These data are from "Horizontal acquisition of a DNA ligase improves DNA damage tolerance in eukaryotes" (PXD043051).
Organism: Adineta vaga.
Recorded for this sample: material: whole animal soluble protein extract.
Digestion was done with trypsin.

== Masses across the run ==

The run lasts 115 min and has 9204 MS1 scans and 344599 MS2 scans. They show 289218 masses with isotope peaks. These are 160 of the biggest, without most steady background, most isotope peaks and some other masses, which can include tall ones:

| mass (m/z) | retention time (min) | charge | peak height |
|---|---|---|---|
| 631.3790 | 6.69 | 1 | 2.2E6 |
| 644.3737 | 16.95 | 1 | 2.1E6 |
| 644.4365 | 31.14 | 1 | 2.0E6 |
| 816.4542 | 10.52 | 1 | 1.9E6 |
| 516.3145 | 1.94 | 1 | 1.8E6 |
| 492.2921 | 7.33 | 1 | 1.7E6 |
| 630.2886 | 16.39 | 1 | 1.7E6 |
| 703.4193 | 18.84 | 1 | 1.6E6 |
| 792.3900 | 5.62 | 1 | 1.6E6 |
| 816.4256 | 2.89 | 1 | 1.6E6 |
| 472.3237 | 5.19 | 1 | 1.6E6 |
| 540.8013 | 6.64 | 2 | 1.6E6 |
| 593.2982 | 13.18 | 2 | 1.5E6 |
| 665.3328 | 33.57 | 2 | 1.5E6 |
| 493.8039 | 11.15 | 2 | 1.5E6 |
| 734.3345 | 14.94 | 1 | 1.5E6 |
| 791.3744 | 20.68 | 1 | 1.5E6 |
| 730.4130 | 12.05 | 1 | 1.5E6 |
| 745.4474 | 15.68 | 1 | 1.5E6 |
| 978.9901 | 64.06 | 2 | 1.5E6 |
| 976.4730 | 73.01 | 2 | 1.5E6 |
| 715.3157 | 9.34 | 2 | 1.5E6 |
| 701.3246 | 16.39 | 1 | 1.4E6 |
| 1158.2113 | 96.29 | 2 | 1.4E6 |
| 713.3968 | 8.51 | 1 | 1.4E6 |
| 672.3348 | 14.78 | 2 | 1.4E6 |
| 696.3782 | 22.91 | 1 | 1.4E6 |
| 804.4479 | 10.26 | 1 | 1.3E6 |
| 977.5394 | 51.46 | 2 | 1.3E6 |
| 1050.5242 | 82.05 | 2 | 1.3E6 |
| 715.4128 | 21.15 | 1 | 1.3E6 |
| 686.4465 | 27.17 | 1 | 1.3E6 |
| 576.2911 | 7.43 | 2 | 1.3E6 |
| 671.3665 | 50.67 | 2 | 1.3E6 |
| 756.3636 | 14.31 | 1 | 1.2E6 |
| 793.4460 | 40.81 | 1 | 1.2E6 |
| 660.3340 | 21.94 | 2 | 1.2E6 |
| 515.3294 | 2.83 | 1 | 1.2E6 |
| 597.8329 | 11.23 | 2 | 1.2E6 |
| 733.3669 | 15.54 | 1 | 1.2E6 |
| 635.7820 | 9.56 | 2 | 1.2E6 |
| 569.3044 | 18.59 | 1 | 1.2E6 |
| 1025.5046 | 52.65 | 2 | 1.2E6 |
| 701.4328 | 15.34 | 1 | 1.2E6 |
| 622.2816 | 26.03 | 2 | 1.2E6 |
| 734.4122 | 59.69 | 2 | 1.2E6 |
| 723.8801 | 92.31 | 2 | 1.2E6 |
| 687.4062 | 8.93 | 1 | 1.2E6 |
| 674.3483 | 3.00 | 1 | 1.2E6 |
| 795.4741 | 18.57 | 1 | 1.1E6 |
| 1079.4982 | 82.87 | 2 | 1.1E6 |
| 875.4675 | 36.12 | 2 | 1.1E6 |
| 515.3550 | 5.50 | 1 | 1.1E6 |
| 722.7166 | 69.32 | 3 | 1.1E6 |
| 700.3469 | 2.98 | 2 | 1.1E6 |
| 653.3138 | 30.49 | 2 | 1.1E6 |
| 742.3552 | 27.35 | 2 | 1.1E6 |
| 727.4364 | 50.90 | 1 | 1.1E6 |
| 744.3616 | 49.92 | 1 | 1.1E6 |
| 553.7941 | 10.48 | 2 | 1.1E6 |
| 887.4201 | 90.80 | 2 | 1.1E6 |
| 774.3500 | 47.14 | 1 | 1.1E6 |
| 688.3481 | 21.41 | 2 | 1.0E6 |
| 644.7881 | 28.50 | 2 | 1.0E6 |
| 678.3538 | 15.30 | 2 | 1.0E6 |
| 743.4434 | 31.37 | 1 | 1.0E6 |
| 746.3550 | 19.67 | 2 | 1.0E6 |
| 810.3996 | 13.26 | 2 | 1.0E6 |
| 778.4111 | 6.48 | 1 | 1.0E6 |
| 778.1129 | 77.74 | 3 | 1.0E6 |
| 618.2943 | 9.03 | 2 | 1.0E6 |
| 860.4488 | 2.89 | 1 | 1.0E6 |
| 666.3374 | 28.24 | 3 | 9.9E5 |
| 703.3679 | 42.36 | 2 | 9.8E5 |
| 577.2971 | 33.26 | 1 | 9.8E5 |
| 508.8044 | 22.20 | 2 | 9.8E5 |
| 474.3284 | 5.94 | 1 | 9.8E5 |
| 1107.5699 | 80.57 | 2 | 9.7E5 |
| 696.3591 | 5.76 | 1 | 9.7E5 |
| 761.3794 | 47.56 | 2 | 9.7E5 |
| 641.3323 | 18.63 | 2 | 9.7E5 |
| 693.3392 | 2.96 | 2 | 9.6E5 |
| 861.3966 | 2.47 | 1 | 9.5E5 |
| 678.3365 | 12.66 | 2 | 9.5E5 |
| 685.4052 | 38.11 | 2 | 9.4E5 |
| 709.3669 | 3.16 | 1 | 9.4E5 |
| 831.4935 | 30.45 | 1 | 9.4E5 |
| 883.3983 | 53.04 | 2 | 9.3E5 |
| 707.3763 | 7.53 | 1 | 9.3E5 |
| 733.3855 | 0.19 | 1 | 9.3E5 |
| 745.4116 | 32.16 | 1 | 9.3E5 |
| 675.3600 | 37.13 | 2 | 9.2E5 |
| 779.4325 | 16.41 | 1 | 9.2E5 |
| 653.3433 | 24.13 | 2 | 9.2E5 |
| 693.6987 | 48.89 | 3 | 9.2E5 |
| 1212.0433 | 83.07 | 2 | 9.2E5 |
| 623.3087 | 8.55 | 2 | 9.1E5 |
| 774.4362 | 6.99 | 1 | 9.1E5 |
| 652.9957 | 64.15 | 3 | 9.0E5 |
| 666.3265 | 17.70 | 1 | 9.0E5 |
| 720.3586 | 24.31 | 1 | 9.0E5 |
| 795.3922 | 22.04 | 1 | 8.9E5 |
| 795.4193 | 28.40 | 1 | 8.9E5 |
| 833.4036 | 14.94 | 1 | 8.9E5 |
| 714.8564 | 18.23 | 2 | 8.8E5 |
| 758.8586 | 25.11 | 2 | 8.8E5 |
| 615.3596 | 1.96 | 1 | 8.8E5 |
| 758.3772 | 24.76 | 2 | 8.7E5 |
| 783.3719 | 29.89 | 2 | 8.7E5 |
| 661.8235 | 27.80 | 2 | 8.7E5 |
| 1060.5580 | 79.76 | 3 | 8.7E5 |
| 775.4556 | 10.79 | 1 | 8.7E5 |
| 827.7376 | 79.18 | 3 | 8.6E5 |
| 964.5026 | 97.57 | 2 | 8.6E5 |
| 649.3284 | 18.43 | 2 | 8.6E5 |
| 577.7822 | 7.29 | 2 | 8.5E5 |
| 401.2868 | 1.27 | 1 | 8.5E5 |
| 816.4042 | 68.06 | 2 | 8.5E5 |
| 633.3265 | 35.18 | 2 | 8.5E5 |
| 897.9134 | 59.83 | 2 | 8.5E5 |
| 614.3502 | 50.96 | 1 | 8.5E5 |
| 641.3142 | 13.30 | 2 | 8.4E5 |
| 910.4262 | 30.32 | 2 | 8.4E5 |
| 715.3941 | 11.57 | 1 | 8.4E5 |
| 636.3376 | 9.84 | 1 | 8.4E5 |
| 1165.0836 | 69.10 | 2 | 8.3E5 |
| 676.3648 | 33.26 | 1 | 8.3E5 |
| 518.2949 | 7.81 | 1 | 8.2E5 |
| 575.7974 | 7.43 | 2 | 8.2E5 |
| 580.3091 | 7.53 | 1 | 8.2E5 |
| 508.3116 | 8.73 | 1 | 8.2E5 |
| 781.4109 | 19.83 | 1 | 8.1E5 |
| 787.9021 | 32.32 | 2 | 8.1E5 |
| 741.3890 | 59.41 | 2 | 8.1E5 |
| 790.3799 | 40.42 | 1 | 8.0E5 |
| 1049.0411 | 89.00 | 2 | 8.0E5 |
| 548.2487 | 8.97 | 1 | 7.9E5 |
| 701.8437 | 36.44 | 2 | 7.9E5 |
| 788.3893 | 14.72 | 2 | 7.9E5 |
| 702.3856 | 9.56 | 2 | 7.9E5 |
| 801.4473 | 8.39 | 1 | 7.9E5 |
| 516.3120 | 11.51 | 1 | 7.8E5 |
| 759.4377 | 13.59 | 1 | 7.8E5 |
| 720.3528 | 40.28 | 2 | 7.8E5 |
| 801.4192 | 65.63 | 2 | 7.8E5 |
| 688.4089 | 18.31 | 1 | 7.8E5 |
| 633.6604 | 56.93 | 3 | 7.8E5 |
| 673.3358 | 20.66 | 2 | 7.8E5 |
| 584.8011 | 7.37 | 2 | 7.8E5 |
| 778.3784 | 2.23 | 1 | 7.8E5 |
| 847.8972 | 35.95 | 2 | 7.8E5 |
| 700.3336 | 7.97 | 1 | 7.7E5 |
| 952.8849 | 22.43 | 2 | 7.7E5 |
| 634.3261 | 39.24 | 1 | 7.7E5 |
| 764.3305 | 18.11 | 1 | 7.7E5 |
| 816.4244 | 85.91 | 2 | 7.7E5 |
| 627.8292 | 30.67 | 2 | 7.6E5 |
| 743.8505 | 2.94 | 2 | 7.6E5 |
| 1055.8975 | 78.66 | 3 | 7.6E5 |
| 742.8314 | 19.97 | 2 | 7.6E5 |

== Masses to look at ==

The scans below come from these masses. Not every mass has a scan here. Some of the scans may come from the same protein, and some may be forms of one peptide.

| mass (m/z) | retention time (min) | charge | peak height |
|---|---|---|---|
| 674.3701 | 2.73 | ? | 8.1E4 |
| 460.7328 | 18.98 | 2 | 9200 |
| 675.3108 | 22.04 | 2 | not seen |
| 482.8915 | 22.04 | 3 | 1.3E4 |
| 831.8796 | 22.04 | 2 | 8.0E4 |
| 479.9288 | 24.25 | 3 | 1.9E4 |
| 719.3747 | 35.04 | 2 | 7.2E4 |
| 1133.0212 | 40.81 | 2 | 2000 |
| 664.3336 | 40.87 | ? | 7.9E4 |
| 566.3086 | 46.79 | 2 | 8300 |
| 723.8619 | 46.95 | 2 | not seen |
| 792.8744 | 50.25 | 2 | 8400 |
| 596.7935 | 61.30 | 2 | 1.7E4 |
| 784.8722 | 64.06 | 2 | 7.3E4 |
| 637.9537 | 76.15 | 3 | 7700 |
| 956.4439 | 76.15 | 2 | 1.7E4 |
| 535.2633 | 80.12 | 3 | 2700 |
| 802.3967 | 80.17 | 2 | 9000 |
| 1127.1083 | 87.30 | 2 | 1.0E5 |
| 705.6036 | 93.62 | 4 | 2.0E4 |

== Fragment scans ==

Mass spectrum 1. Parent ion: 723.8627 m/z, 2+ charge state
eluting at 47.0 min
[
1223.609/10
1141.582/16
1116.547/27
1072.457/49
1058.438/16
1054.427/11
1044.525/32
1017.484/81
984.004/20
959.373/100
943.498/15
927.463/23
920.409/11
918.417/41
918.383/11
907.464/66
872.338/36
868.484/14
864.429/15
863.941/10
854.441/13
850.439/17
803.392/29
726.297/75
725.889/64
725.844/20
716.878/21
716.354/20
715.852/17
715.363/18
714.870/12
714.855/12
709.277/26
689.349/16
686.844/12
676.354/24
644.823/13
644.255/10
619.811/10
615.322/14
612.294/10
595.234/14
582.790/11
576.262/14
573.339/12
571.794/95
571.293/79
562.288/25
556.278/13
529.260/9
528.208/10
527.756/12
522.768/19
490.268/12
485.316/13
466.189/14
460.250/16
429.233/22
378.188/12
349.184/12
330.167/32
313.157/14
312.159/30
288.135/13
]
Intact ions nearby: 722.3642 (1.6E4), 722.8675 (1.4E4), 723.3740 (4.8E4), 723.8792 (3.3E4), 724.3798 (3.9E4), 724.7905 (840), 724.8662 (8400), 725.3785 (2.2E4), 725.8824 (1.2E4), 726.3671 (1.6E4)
Candidate: DTLVVDNIDDAQK at M+1
Conf.: 0.99
What each peak is: 312.159 b3-H2O+; 330.167 b3+; 429.233 b4+; 576.262 y5+; 615.322 y11++; 689.349 y6+; 714.855 precursor-NH3++; 715.363 precursor-NH3++ M+1; 803.392 y7+; 918.417 y8+; 1017.484 y9+; 1116.547 y10+

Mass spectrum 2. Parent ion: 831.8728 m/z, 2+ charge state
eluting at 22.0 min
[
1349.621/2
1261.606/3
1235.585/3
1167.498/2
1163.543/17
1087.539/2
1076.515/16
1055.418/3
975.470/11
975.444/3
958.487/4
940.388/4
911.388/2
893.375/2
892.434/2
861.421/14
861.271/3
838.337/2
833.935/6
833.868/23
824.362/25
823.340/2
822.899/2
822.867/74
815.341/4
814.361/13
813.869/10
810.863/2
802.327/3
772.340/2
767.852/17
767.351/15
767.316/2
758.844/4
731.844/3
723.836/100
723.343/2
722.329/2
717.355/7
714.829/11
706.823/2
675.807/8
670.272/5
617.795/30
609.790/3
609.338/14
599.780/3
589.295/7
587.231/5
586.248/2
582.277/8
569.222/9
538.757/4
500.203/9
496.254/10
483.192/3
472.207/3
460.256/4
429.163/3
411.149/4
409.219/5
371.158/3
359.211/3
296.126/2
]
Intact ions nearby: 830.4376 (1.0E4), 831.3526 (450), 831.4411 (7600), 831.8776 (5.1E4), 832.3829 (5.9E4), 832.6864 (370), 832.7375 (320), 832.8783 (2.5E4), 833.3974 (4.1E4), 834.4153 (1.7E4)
Candidate: ESPDASTNHDLSYAR
Conf.: 0.99
What each peak is: 296.126 b3-H2O+; 371.158 SPDA internal; 409.219 y3+; 411.149 b4-H2O+; 429.163 b4+; 472.207 a5+; 496.254 y4+; 500.203 b5+; 538.757 y9++; 569.222 b6-H2O+; 582.277 y10++; 586.248 PDASTN internal; 587.231 b6+; 609.338 y5+; 617.795 y11++; 670.272 b7-H2O+; 714.829 y13-H2O++; 723.836 y13++; 758.844 y14-NH3++; 767.351 y14++; 767.852 y14++ M+1; 802.327 b8+; 822.867 precursor-H2O++; 861.421 y7+; 975.470 y8+; 1076.515 y9+; 1163.543 y10+; 1167.498 b11+; 1349.621 y12+

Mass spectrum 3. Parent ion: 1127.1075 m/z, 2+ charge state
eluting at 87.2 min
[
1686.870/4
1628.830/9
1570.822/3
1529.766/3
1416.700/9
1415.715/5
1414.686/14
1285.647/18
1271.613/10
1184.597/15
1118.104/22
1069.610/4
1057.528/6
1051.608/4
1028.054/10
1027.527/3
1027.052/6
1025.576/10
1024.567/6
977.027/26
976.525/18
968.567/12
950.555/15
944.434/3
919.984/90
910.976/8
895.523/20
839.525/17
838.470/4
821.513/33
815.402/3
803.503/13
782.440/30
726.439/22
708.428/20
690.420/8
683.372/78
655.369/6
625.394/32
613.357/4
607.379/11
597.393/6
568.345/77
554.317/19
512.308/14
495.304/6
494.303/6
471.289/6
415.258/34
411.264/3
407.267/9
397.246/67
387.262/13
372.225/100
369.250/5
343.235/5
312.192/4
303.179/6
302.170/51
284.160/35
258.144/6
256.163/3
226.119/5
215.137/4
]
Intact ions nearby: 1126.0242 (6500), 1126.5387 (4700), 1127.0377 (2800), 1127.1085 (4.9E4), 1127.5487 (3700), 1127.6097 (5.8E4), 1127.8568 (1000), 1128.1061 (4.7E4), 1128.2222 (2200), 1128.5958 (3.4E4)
Candidate: unassigned

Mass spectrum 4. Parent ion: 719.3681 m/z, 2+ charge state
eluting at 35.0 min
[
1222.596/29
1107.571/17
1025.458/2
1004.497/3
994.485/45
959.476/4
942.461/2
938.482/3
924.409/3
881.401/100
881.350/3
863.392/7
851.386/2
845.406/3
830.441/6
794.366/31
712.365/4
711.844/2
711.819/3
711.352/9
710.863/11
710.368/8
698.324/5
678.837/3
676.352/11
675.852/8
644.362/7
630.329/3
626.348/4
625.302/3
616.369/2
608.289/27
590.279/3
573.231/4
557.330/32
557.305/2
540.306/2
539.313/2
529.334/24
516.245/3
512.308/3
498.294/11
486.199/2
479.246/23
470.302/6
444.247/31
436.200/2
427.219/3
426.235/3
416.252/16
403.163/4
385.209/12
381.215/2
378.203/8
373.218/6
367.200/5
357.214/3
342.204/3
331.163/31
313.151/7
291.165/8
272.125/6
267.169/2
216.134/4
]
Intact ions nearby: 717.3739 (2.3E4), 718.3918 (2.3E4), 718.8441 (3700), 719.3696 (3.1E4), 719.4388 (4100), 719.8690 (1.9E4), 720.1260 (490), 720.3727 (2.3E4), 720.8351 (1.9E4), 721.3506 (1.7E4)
Candidate: SKDLLSWETGSGR at M+2
Conf.: 0.99
What each peak is: 216.134 b2+; 313.151 b3-H2O+; 331.163 b3+; 342.204 DLL internal; 357.214 KDL internal; 403.163 SWE internal; 416.252 a4+; 426.235 b4-H2O+; 427.219 b4-NH3+; 444.247 b4+; 470.302 KDLL internal; 516.245 LSWE internal; 529.334 a5+; 539.313 b5-H2O+; 540.306 b5-NH3+; 557.330 b5+; 616.369 a6+; 626.348 b6-H2O+; 644.362 b6+; 830.441 b7+; 942.461 b8-NH3+; 959.476 b8+

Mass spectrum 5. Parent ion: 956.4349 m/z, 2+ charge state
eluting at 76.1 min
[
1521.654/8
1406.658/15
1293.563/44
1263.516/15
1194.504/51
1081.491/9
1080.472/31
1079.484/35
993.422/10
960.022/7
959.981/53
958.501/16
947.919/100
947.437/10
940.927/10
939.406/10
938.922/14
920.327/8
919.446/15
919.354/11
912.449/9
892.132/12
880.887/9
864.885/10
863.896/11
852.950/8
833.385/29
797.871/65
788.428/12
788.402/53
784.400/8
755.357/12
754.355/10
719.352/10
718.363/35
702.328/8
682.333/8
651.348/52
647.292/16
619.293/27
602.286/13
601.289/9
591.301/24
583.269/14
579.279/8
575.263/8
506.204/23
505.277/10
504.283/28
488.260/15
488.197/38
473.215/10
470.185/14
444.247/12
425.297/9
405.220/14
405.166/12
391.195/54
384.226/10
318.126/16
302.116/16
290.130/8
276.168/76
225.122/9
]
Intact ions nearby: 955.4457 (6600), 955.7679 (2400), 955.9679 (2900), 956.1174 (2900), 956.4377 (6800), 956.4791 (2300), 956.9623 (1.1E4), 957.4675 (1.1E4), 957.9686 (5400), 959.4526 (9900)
Candidate: WMSTIVDC[Carbamidomethyl]MHFIDTR
Conf.: 0.98
What each peak is: 276.168 y2+; 290.130 a2+; 318.126 b2+; 391.195 y3+; 405.166 b3+; 488.197 b4-H2O+; 504.283 y4+; 506.204 b4+; 591.301 a5+; 601.289 b5-H2O+; 619.293 b5+; 647.292 y10++; 651.348 y5+; 718.363 b6+; 754.355 y12++; 788.402 y6+; 797.871 y13++; 833.385 b7+; 919.446 y7+; 947.437 precursor-H2O++; 947.919 precursor-NH3++; 993.422 b8+; 1079.484 y8+; 1194.504 y9+; 1293.563 y10+; 1406.658 y11+; 1521.654 b12+

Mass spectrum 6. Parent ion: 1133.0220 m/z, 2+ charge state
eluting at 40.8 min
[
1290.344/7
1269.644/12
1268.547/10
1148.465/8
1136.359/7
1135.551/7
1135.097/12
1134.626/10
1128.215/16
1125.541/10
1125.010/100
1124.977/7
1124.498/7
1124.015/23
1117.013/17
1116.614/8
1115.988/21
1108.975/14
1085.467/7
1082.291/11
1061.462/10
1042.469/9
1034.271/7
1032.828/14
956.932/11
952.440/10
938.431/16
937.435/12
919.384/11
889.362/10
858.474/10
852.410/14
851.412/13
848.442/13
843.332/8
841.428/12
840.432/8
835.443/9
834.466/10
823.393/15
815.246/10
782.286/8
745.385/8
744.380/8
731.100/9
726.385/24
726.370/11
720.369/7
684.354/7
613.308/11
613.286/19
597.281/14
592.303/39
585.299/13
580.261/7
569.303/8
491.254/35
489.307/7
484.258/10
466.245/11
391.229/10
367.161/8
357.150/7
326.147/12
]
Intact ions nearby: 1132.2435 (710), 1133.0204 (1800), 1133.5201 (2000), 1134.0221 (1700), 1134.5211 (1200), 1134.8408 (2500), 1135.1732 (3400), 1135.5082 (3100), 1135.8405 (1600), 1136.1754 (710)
Candidate: QNQLELNNMNSQMQTTQSR
Conf.: 0.90
What each peak is: 466.245 b4-H2O+; 484.258 b4+; 491.254 y4+; 592.303 y5+; 613.286 b5+; 720.369 y6+; 726.385 b6+; 823.393 b7-NH3+; 840.432 b7+; 851.412 y7+; 852.410 y7+ M+1; 937.435 b8-NH3+; 1124.015 precursor-H2O++; 1124.498 precursor-NH3++; 1268.547 b11-H2O+

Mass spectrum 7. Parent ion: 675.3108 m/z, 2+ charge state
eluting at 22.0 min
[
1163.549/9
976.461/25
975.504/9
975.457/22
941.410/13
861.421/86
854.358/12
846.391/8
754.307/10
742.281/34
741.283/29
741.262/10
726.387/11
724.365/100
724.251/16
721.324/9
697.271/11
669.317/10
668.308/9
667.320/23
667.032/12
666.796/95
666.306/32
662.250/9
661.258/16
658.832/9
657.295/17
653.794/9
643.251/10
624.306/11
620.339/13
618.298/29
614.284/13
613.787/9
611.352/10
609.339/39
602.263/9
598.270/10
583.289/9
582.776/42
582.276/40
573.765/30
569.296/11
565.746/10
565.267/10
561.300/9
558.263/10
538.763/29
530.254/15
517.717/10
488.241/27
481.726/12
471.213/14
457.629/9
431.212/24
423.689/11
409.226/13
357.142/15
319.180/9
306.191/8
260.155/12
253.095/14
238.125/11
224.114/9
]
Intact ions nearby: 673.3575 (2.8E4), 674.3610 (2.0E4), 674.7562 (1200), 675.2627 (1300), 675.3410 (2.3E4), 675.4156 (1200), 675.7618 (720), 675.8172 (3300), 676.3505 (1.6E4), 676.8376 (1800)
Compared with scan 2, the neutral mass is about 313.12 Da lighter. Recurring here: that scan's y3+, y5+, y7+, y8+, y9++, y10+ and y10++. Shifted by that mass: that scan's b11+ to 854.358 (b8+ here).
Candidate: DASTNHDLSYAR
Conf.: 0.99
What each peak is: 253.095 HD internal; 357.142 b4-H2O+; 409.226 y3+; 431.212 y7++; 488.241 y8++; 530.254 y9-NH3++; 538.763 y9++; 573.765 y10-NH3++; 582.276 y10++; 582.776 y10++ M+1; 609.339 y5+; 666.306 precursor-H2O++; 666.796 precursor-NH3++; 724.251 b7-NH3+; 724.365 y6+; 741.283 b7+; 854.358 b8+; 861.421 y7+; 941.410 b9+; 975.457 y8+; 976.461 y8+ M+1; 1163.549 y10+

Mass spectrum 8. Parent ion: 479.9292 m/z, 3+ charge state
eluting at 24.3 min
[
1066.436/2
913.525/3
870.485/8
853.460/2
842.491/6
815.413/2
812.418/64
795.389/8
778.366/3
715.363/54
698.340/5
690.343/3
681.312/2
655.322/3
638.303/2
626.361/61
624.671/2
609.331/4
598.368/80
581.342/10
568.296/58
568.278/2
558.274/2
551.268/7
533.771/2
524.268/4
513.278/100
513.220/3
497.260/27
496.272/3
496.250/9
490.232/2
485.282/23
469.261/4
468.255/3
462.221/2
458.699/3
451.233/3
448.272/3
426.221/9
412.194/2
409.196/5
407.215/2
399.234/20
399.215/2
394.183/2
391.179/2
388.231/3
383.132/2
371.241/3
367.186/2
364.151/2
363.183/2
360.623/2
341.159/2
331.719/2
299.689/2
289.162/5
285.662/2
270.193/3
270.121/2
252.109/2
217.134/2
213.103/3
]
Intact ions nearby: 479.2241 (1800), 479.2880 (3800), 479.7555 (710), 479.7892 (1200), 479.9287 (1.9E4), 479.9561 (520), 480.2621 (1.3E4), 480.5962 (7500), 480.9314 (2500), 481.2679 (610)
Candidate: R[Methyl]VENIPFAAHNR
Conf.: 0.80
Lower-ranked matches: RVE[Methyl]NIPFAAHNR (0.10)
What each peak is for the first candidate: 252.109 HN internal; 270.193 b2+; 289.162 y2+; 371.241 a3+; 394.183 AAHN internal; 399.234 b3+; 409.196 y3-NH3+; 426.221 y3+; 485.282 a4+; 496.250 b4-NH3+; 497.260 y4+; 513.278 b4+; 551.268 y5-NH3+; 568.296 y5+; 598.368 a5+; 609.331 b5-NH3+; 626.361 b5+; 638.303 PFAAHN internal; 698.340 y6-NH3+; 715.363 y6+; 795.389 y7-NH3+; 812.418 y7+; 842.491 a7+; 853.460 b7-NH3+; 870.485 b7+

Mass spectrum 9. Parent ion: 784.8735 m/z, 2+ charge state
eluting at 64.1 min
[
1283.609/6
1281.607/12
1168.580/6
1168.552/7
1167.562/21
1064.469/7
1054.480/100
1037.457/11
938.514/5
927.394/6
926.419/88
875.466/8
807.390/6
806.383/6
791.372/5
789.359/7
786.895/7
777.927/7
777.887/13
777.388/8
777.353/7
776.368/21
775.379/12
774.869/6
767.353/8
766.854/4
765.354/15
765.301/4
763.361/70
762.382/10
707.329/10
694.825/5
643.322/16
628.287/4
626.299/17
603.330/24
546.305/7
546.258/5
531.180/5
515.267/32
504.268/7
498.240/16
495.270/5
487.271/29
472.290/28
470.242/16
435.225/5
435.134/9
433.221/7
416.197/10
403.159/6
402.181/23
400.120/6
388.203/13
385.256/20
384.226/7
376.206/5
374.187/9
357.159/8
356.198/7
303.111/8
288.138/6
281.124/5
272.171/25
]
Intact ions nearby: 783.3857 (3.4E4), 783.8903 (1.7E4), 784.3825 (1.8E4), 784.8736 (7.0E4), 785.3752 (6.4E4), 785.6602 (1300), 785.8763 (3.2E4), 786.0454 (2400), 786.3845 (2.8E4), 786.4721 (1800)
Candidate: VGMNLQYC[Carbamidomethyl]MSLPR
Conf.: 0.70
Lower-ranked matches: VGMNIQYC[Carbamidomethyl]MSLPR (0.30)
What each peak is for the first candidate: 272.171 y2+; 288.138 b3+; 303.111 GMN internal; 374.187 a4+; 385.256 y3+; 402.181 b4+; 416.197 GMNL internal; 472.290 y4+; 487.271 a5+; 498.240 b5-NH3+; 515.267 b5+; 603.330 y5+; 626.299 b6-NH3+; 643.322 b6+; 763.361 y6+; 776.368 precursor-NH3++; 789.359 b7-NH3+; 806.383 b7+; 926.419 y7+; 1037.457 y8-NH3+; 1054.480 y8+; 1167.562 y9+; 1281.607 y10+

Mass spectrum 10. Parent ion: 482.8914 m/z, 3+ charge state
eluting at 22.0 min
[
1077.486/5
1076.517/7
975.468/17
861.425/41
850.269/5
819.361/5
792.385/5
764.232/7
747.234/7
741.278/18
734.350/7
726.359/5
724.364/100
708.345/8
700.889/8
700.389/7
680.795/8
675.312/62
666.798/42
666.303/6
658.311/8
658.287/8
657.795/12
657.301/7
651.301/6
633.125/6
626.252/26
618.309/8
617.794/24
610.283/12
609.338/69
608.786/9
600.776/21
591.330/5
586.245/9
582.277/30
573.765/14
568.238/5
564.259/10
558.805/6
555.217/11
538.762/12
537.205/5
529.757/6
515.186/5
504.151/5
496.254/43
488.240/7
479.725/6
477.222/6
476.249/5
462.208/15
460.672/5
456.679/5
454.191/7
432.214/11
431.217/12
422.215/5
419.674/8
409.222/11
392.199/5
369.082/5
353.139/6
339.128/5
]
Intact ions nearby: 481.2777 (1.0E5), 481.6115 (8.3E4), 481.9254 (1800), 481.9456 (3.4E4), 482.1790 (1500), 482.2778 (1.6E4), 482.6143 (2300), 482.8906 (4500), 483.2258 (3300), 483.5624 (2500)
Relative to scan 7, this peptide measures about 97.05 Da heavier. Shared peaks include scan 7's y5+, y6+, y7+, y7++, y8+, y8++, y9++ and y10++.
Candidate: PDASTNHDLSYAR
Conf.: 0.99
What each peak is: 392.199 y3-NH3+; 409.222 y3+; 419.674 b8++; 422.215 y7-H2O++; 431.217 y7++; 454.191 b5-H2O+; 477.222 precursor-NH3+++; 479.725 y8-NH3++; 488.240 y8++; 496.254 y4+; 529.757 y9-H2O++; 538.762 y9++; 568.238 b6-H2O+; 573.765 y10-NH3++; 582.277 y10++; 586.245 b6+; 591.330 y5-H2O+; 608.786 y11-H2O++; 609.338 y5+; 617.794 y11++; 666.303 y12-H2O++; 666.798 y12-NH3++; 675.312 y12++; 724.364 y6+; 861.425 y7+; 975.468 y8+; 1076.517 y9+

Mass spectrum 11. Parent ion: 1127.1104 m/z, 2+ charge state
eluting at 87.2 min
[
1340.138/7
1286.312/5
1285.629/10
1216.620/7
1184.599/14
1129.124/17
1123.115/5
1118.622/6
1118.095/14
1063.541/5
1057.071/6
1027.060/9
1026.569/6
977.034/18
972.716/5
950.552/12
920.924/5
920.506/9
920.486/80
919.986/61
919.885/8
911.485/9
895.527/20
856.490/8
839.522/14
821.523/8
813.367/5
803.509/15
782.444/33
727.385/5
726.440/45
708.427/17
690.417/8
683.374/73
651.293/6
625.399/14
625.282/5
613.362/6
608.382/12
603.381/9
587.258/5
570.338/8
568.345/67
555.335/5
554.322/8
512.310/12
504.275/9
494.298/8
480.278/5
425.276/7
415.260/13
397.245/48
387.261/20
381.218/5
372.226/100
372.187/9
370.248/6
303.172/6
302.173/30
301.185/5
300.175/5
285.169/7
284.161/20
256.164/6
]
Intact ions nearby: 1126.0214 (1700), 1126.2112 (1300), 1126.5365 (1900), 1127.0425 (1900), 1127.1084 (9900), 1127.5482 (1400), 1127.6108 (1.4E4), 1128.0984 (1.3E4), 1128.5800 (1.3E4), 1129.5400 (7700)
Candidate: not identified

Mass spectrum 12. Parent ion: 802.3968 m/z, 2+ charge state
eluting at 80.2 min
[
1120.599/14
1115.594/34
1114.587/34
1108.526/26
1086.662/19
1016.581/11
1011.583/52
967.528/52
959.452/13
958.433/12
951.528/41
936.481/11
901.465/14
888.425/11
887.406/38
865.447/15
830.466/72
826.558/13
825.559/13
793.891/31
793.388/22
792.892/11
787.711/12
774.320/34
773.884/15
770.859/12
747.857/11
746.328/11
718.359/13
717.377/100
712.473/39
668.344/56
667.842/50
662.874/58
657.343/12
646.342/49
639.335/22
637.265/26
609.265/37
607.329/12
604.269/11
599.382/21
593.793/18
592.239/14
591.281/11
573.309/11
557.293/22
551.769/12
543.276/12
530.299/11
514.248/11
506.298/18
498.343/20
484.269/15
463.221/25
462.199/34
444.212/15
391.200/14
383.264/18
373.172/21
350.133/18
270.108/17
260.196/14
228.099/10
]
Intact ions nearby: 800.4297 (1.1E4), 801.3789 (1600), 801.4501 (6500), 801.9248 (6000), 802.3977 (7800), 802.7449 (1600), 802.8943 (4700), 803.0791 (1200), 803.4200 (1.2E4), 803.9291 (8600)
Candidate: GPDGYFHLAWVWR
Conf.: 0.99
What each peak is: 270.108 b3+; 444.212 b8++; 484.269 y7++; 609.265 a6+; 637.265 b6+; 639.335 y9++; 646.342 y4+; 667.842 y10++; 668.344 y10++ M+1; 717.377 y5+; 746.328 a7+; 773.884 y12++; 774.320 b7+; 793.388 precursor-H2O++; 793.891 precursor-NH3++; 830.466 y6+; 887.406 b8+; 958.433 b9+; 967.528 y7+; 1114.587 y8+; 1115.594 y8+ M+1

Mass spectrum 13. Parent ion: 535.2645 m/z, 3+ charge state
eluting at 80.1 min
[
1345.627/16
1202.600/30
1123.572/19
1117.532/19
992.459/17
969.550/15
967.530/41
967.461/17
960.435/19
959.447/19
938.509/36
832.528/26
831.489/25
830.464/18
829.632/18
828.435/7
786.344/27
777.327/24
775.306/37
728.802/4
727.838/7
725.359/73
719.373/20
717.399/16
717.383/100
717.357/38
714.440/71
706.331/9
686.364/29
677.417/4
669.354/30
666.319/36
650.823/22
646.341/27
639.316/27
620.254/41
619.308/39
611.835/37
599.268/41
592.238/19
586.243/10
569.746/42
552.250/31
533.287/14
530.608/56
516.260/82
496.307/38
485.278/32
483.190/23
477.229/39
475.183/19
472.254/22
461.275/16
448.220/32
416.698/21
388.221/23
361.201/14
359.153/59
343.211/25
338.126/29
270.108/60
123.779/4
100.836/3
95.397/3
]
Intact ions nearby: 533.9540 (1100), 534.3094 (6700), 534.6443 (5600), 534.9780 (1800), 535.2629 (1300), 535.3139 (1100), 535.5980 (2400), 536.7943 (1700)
Same neutral mass as scan 12, at another charge and at about the same time. Shared peaks include scan 12's b3+, y4+, y5+, y6+ and y7+.
Candidate: GPDGYFHLAWVWR
Conf.: 0.99
What each peak is: 270.108 b3+; 361.201 y2+; 516.260 y12+++; 646.341 y4+; 706.331 b12-H2O++; 717.383 y5+; 725.359 y11++; 830.464 y6+; 967.530 y7+

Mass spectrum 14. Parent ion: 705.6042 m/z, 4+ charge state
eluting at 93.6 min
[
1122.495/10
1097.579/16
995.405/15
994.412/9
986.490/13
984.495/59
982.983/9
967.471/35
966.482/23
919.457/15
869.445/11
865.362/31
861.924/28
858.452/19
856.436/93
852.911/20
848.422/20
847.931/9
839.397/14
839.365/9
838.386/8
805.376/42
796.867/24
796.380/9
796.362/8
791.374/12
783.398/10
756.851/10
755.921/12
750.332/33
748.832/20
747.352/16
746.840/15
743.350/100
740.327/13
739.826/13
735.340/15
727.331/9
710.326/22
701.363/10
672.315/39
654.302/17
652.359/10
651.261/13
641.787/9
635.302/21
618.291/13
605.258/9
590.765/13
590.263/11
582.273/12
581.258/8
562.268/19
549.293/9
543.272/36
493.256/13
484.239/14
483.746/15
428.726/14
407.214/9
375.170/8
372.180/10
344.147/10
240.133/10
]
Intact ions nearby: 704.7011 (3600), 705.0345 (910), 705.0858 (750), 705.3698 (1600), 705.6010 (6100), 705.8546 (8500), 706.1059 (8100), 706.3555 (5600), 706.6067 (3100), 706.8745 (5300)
Candidate: not identified

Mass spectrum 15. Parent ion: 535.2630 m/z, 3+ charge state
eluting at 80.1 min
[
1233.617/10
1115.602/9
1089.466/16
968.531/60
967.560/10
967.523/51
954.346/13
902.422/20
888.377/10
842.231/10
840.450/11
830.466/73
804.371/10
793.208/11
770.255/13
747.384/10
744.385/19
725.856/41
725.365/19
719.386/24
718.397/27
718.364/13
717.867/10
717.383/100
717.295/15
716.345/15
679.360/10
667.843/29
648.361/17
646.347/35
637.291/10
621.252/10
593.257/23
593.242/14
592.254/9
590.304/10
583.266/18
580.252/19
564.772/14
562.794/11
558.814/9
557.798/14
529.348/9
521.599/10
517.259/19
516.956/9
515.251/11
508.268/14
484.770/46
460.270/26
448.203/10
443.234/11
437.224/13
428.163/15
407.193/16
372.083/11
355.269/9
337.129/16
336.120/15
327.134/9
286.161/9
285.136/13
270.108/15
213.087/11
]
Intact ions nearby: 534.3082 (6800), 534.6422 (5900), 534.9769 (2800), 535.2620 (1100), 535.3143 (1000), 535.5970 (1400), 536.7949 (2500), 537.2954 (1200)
Same precursor as scan 13 and at about the same time. The peaks in common include scan 13's b3+, y4+, y5+, y6+, y7+ and y11++.
Candidate: GPDGYFHLAWVWR
Conf.: 0.99
What each peak is: 270.108 b3+; 327.134 b4+; 336.120 DGY internal; 443.234 y3-NH3+; 460.270 y3+; 508.268 HLAW internal; 557.798 y8++; 646.347 y4+; 667.843 y10++; 716.345 y11-H2O++; 717.295 PDGYFH internal; 717.383 y5+; 725.365 y11++; 830.466 y6+; 967.523 y7+; 968.531 y7+ M+1

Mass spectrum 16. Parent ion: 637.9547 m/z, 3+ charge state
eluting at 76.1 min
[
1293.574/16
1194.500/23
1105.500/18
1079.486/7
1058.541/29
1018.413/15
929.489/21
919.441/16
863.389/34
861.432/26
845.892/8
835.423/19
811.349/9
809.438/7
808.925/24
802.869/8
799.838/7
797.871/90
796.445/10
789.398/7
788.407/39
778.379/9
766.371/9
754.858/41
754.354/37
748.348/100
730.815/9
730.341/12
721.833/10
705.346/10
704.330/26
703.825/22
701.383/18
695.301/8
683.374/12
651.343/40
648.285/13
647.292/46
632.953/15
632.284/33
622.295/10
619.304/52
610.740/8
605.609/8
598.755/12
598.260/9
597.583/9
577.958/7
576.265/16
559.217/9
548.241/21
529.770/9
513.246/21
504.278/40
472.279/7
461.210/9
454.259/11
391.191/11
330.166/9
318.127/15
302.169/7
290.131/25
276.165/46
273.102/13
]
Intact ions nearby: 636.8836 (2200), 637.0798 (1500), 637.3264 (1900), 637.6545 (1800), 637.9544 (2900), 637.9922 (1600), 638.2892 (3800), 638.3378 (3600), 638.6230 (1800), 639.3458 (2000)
Same neutral mass as scan 5, at another charge and at about the same time. The peaks in common include scan 5's y6+, y7+, y8+, y9+, y10+, y10++, y12++ and y13++.
Candidate: WMSTIVDC[Carbamidomethyl]MHFIDTR
Conf.: 0.99
What each peak is: 276.165 y2+; 290.131 a2+; 302.169 STI internal; 318.127 b2+; 330.166 IDT internal; 391.191 y3+; 504.278 y4+; 513.246 HFID internal; 632.284 precursor-NH3+++; 647.292 y10++; 651.343 y5+; 703.825 y11++; 704.330 y11++ M+1; 754.354 y12++; 754.858 y12++ M+1; 788.407 y6+; 797.871 y13++; 863.389 y14++; 919.441 y7+; 1079.486 y8+; 1194.500 y9+; 1293.574 y10+

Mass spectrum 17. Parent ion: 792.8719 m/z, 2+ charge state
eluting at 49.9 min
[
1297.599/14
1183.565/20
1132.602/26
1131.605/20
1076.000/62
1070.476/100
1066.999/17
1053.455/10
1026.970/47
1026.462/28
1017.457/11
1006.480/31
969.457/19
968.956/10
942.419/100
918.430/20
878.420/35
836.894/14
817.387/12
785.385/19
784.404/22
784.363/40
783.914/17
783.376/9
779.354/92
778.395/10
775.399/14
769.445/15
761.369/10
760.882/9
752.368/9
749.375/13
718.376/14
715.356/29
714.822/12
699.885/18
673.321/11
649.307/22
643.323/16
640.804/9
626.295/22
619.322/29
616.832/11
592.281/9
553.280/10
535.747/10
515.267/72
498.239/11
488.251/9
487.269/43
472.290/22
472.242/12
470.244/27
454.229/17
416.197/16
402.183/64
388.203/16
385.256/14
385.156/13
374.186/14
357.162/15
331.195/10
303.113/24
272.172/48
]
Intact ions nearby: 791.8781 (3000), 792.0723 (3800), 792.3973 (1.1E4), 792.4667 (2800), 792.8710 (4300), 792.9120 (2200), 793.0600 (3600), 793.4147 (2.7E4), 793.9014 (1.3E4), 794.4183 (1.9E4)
Candidate: VGMNLQYC[Carbamidomethyl]M[Oxidation]SLPR
Conf.: 0.70
Lower-ranked matches: VGMNIQYC[Carbamidomethyl]M[Oxidation]SLPR (0.30)
What each peak is for the first candidate: 272.172 y2+; 303.113 GMN internal; 374.186 a4+; 385.156 b4-NH3+; 385.256 y3+; 402.183 b4+; 416.197 GMNL internal; 472.290 y4+; 487.269 a5+; 498.239 b5-NH3+; 515.267 b5+; 535.747 y8++; 592.281 y9++; 619.322 y5+; 626.295 b6-NH3+; 643.323 b6+; 649.307 y10++; 714.822 y11++; 715.356 y6-CH4SO+; 779.354 y6+; 784.363 precursor-NH3++; 878.420 y7-CH4SO+; 942.419 y7+; 1006.480 y8-CH4SO+; 1053.455 y8-NH3+; 1070.476 y8+; 1183.565 y9+; 1297.599 y10+

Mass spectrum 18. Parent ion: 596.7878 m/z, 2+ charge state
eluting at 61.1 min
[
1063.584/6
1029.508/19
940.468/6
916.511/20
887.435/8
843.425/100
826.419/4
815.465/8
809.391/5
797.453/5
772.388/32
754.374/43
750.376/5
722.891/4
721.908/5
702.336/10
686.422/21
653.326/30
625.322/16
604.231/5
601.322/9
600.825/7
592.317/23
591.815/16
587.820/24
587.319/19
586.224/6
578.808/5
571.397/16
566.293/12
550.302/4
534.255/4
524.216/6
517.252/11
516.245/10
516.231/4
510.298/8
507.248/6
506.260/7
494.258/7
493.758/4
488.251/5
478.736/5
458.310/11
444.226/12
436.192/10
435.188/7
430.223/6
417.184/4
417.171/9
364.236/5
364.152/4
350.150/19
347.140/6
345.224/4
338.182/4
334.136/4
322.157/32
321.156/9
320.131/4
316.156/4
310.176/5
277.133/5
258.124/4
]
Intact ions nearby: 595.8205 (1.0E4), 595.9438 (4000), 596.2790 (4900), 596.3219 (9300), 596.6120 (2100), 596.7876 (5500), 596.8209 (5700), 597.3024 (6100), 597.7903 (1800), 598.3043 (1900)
Candidate: YWAFDTVYK
Conf.: 0.99
What each peak is: 310.176 y2+; 322.157 a2+; 350.150 b2+; 364.152 FDT internal; 435.188 AFDT internal; 510.298 y4+; 625.322 y5+; 754.374 y6-H2O+; 772.388 y6+; 843.425 y7+; 1029.508 y8+
Probable second peptide in the scan: QFTEDLIGLR, 2+, precursor 596.32. Ions: 345.224 y3+; 458.310 y4+; 571.397 y5+; 686.422 y6+; 815.465 y7+; 916.511 y8+; 1063.584 y9+

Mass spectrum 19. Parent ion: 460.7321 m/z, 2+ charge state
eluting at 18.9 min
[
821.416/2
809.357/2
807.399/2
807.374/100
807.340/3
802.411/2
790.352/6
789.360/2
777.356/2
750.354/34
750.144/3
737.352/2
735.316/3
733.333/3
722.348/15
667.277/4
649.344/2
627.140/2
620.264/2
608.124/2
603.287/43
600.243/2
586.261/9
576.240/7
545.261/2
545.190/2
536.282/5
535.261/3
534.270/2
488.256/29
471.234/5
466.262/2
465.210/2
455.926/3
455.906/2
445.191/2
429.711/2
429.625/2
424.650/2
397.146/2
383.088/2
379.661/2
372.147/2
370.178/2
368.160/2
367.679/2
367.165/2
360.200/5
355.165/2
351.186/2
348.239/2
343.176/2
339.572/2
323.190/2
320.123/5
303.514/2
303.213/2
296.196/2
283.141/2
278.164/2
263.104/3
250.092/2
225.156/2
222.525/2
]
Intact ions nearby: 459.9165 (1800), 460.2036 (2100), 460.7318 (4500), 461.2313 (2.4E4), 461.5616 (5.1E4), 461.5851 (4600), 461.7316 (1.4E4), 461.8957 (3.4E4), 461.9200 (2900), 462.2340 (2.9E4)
Candidate: IGFDQQGR
Conf.: 0.99
What each peak is: 263.104 FD internal; 320.123 GFD internal; 343.176 y3-NH3+; 360.200 y3+; 367.165 y6-NH3++; 471.234 y4-NH3+; 488.256 y4+; 586.261 y5-NH3+; 603.287 y5+; 733.333 y6-NH3+; 750.354 y6+; 789.360 y7-H2O+; 790.352 y7-NH3+; 807.374 y7+

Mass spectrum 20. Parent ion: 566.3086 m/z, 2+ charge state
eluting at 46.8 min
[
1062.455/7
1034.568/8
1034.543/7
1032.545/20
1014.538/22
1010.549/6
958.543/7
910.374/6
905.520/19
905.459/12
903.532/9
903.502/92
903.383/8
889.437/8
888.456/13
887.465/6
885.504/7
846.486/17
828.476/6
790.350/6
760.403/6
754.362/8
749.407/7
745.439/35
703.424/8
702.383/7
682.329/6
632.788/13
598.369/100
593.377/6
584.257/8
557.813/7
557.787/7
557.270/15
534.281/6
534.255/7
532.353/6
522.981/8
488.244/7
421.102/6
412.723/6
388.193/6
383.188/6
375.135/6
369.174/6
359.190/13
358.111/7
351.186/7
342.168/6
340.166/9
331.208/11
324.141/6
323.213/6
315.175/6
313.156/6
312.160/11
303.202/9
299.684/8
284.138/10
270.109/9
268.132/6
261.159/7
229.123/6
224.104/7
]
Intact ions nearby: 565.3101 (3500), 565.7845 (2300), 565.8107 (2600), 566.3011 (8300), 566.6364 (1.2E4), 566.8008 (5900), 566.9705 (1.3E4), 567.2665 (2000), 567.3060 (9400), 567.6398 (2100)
Candidate: VEGTFPGLGVR
Conf.: 0.99
What each peak is: 268.132 b3-H2O+; 299.684 y6++; 331.208 y3+; 369.174 b4-H2O+; 534.255 b5+; 598.369 y6+; 745.439 y7+; 828.476 y8-H2O+; 846.486 y8+; 885.504 y9-H2O+; 903.502 y9+; 1014.538 y10-H2O+; 1032.545 y10+

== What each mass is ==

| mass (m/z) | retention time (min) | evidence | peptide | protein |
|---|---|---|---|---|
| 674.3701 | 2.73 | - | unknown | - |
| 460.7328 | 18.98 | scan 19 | IGFDQQGR | IRG-type G domain-containing protein (A0A815LHP8) |
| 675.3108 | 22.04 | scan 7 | DASTNHDLSYAR | IRG-type G domain-containing protein (A0A815LHP8) |
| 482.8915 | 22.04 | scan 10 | PDASTNHDLSYAR | IRG-type G domain-containing protein (A0A815LHP8) |
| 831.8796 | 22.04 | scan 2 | ESPDASTNHDLSYAR | IRG-type G domain-containing protein (A0A815LHP8) |
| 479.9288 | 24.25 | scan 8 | R[Methyl]VENIPFAAHNR (site uncertain) | Uncharacterized protein (A0A815U3V2) |
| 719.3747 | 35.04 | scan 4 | SKDLLSWETGSGR at M+2 | IRG-type G domain-containing protein (A0A815LHP8) |
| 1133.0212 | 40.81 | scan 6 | QNQLELNNMNSQMQTTQSR | IRG-type G domain-containing protein (A0A815LHP8) |
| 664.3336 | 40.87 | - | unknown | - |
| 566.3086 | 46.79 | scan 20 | VEGTFPGLGVR | IRG-type G domain-containing protein (A0A815LHP8) |
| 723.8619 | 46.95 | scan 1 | DTLVVDNIDDAQK at M+1 | IRG-type G domain-containing protein (A0A815LHP8) |
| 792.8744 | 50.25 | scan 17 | VGMNLQYC[Carbamidomethyl]M[Oxidation]SLPR (I or L uncertain) | Uncharacterized protein (A0A815U3V2) |
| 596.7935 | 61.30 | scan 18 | YWAFDTVYK | Uncharacterized protein (A0A815U3V2) |
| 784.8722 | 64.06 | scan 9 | VGMNLQYC[Carbamidomethyl]MSLPR (I or L uncertain) | Uncharacterized protein (A0A815U3V2) |
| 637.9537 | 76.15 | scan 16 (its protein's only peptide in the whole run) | WMSTIVDC[Carbamidomethyl]MHFIDTR | Right handed beta helix domain-containing protein (A0A815TM97) (rests on one peptide) |
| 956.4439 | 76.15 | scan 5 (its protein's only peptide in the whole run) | WMSTIVDC[Carbamidomethyl]MHFIDTR | Right handed beta helix domain-containing protein (A0A815TM97) (rests on one peptide) |
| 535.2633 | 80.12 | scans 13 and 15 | GPDGYFHLAWVWR | IRG-type G domain-containing protein (A0A815LHP8) |
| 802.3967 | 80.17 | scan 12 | GPDGYFHLAWVWR | IRG-type G domain-containing protein (A0A815LHP8) |
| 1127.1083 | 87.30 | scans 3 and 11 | unknown | - |
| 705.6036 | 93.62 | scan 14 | unknown | - |

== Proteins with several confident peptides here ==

- Scans 1, 2, 4, 6, 7, 10, 12, 13, 15, 19 and 20: 9 peptides of IRG-type G domain-containing protein (XAT740_LOCUS34422, A0A815LHP8, Adineta ricciae). These scans cover residues 537-577, 607-614, 716-726, 1333-1351 and 1474-1486 of its 2538 residues.
- Scans 8, 9, 17 and 18: 3 peptides of Uncharacterized protein (EDS130_LOCUS43393, A0A815U3V2, Adineta ricciae). These scans cover residues 333-353 and 427-439 of its 549 residues.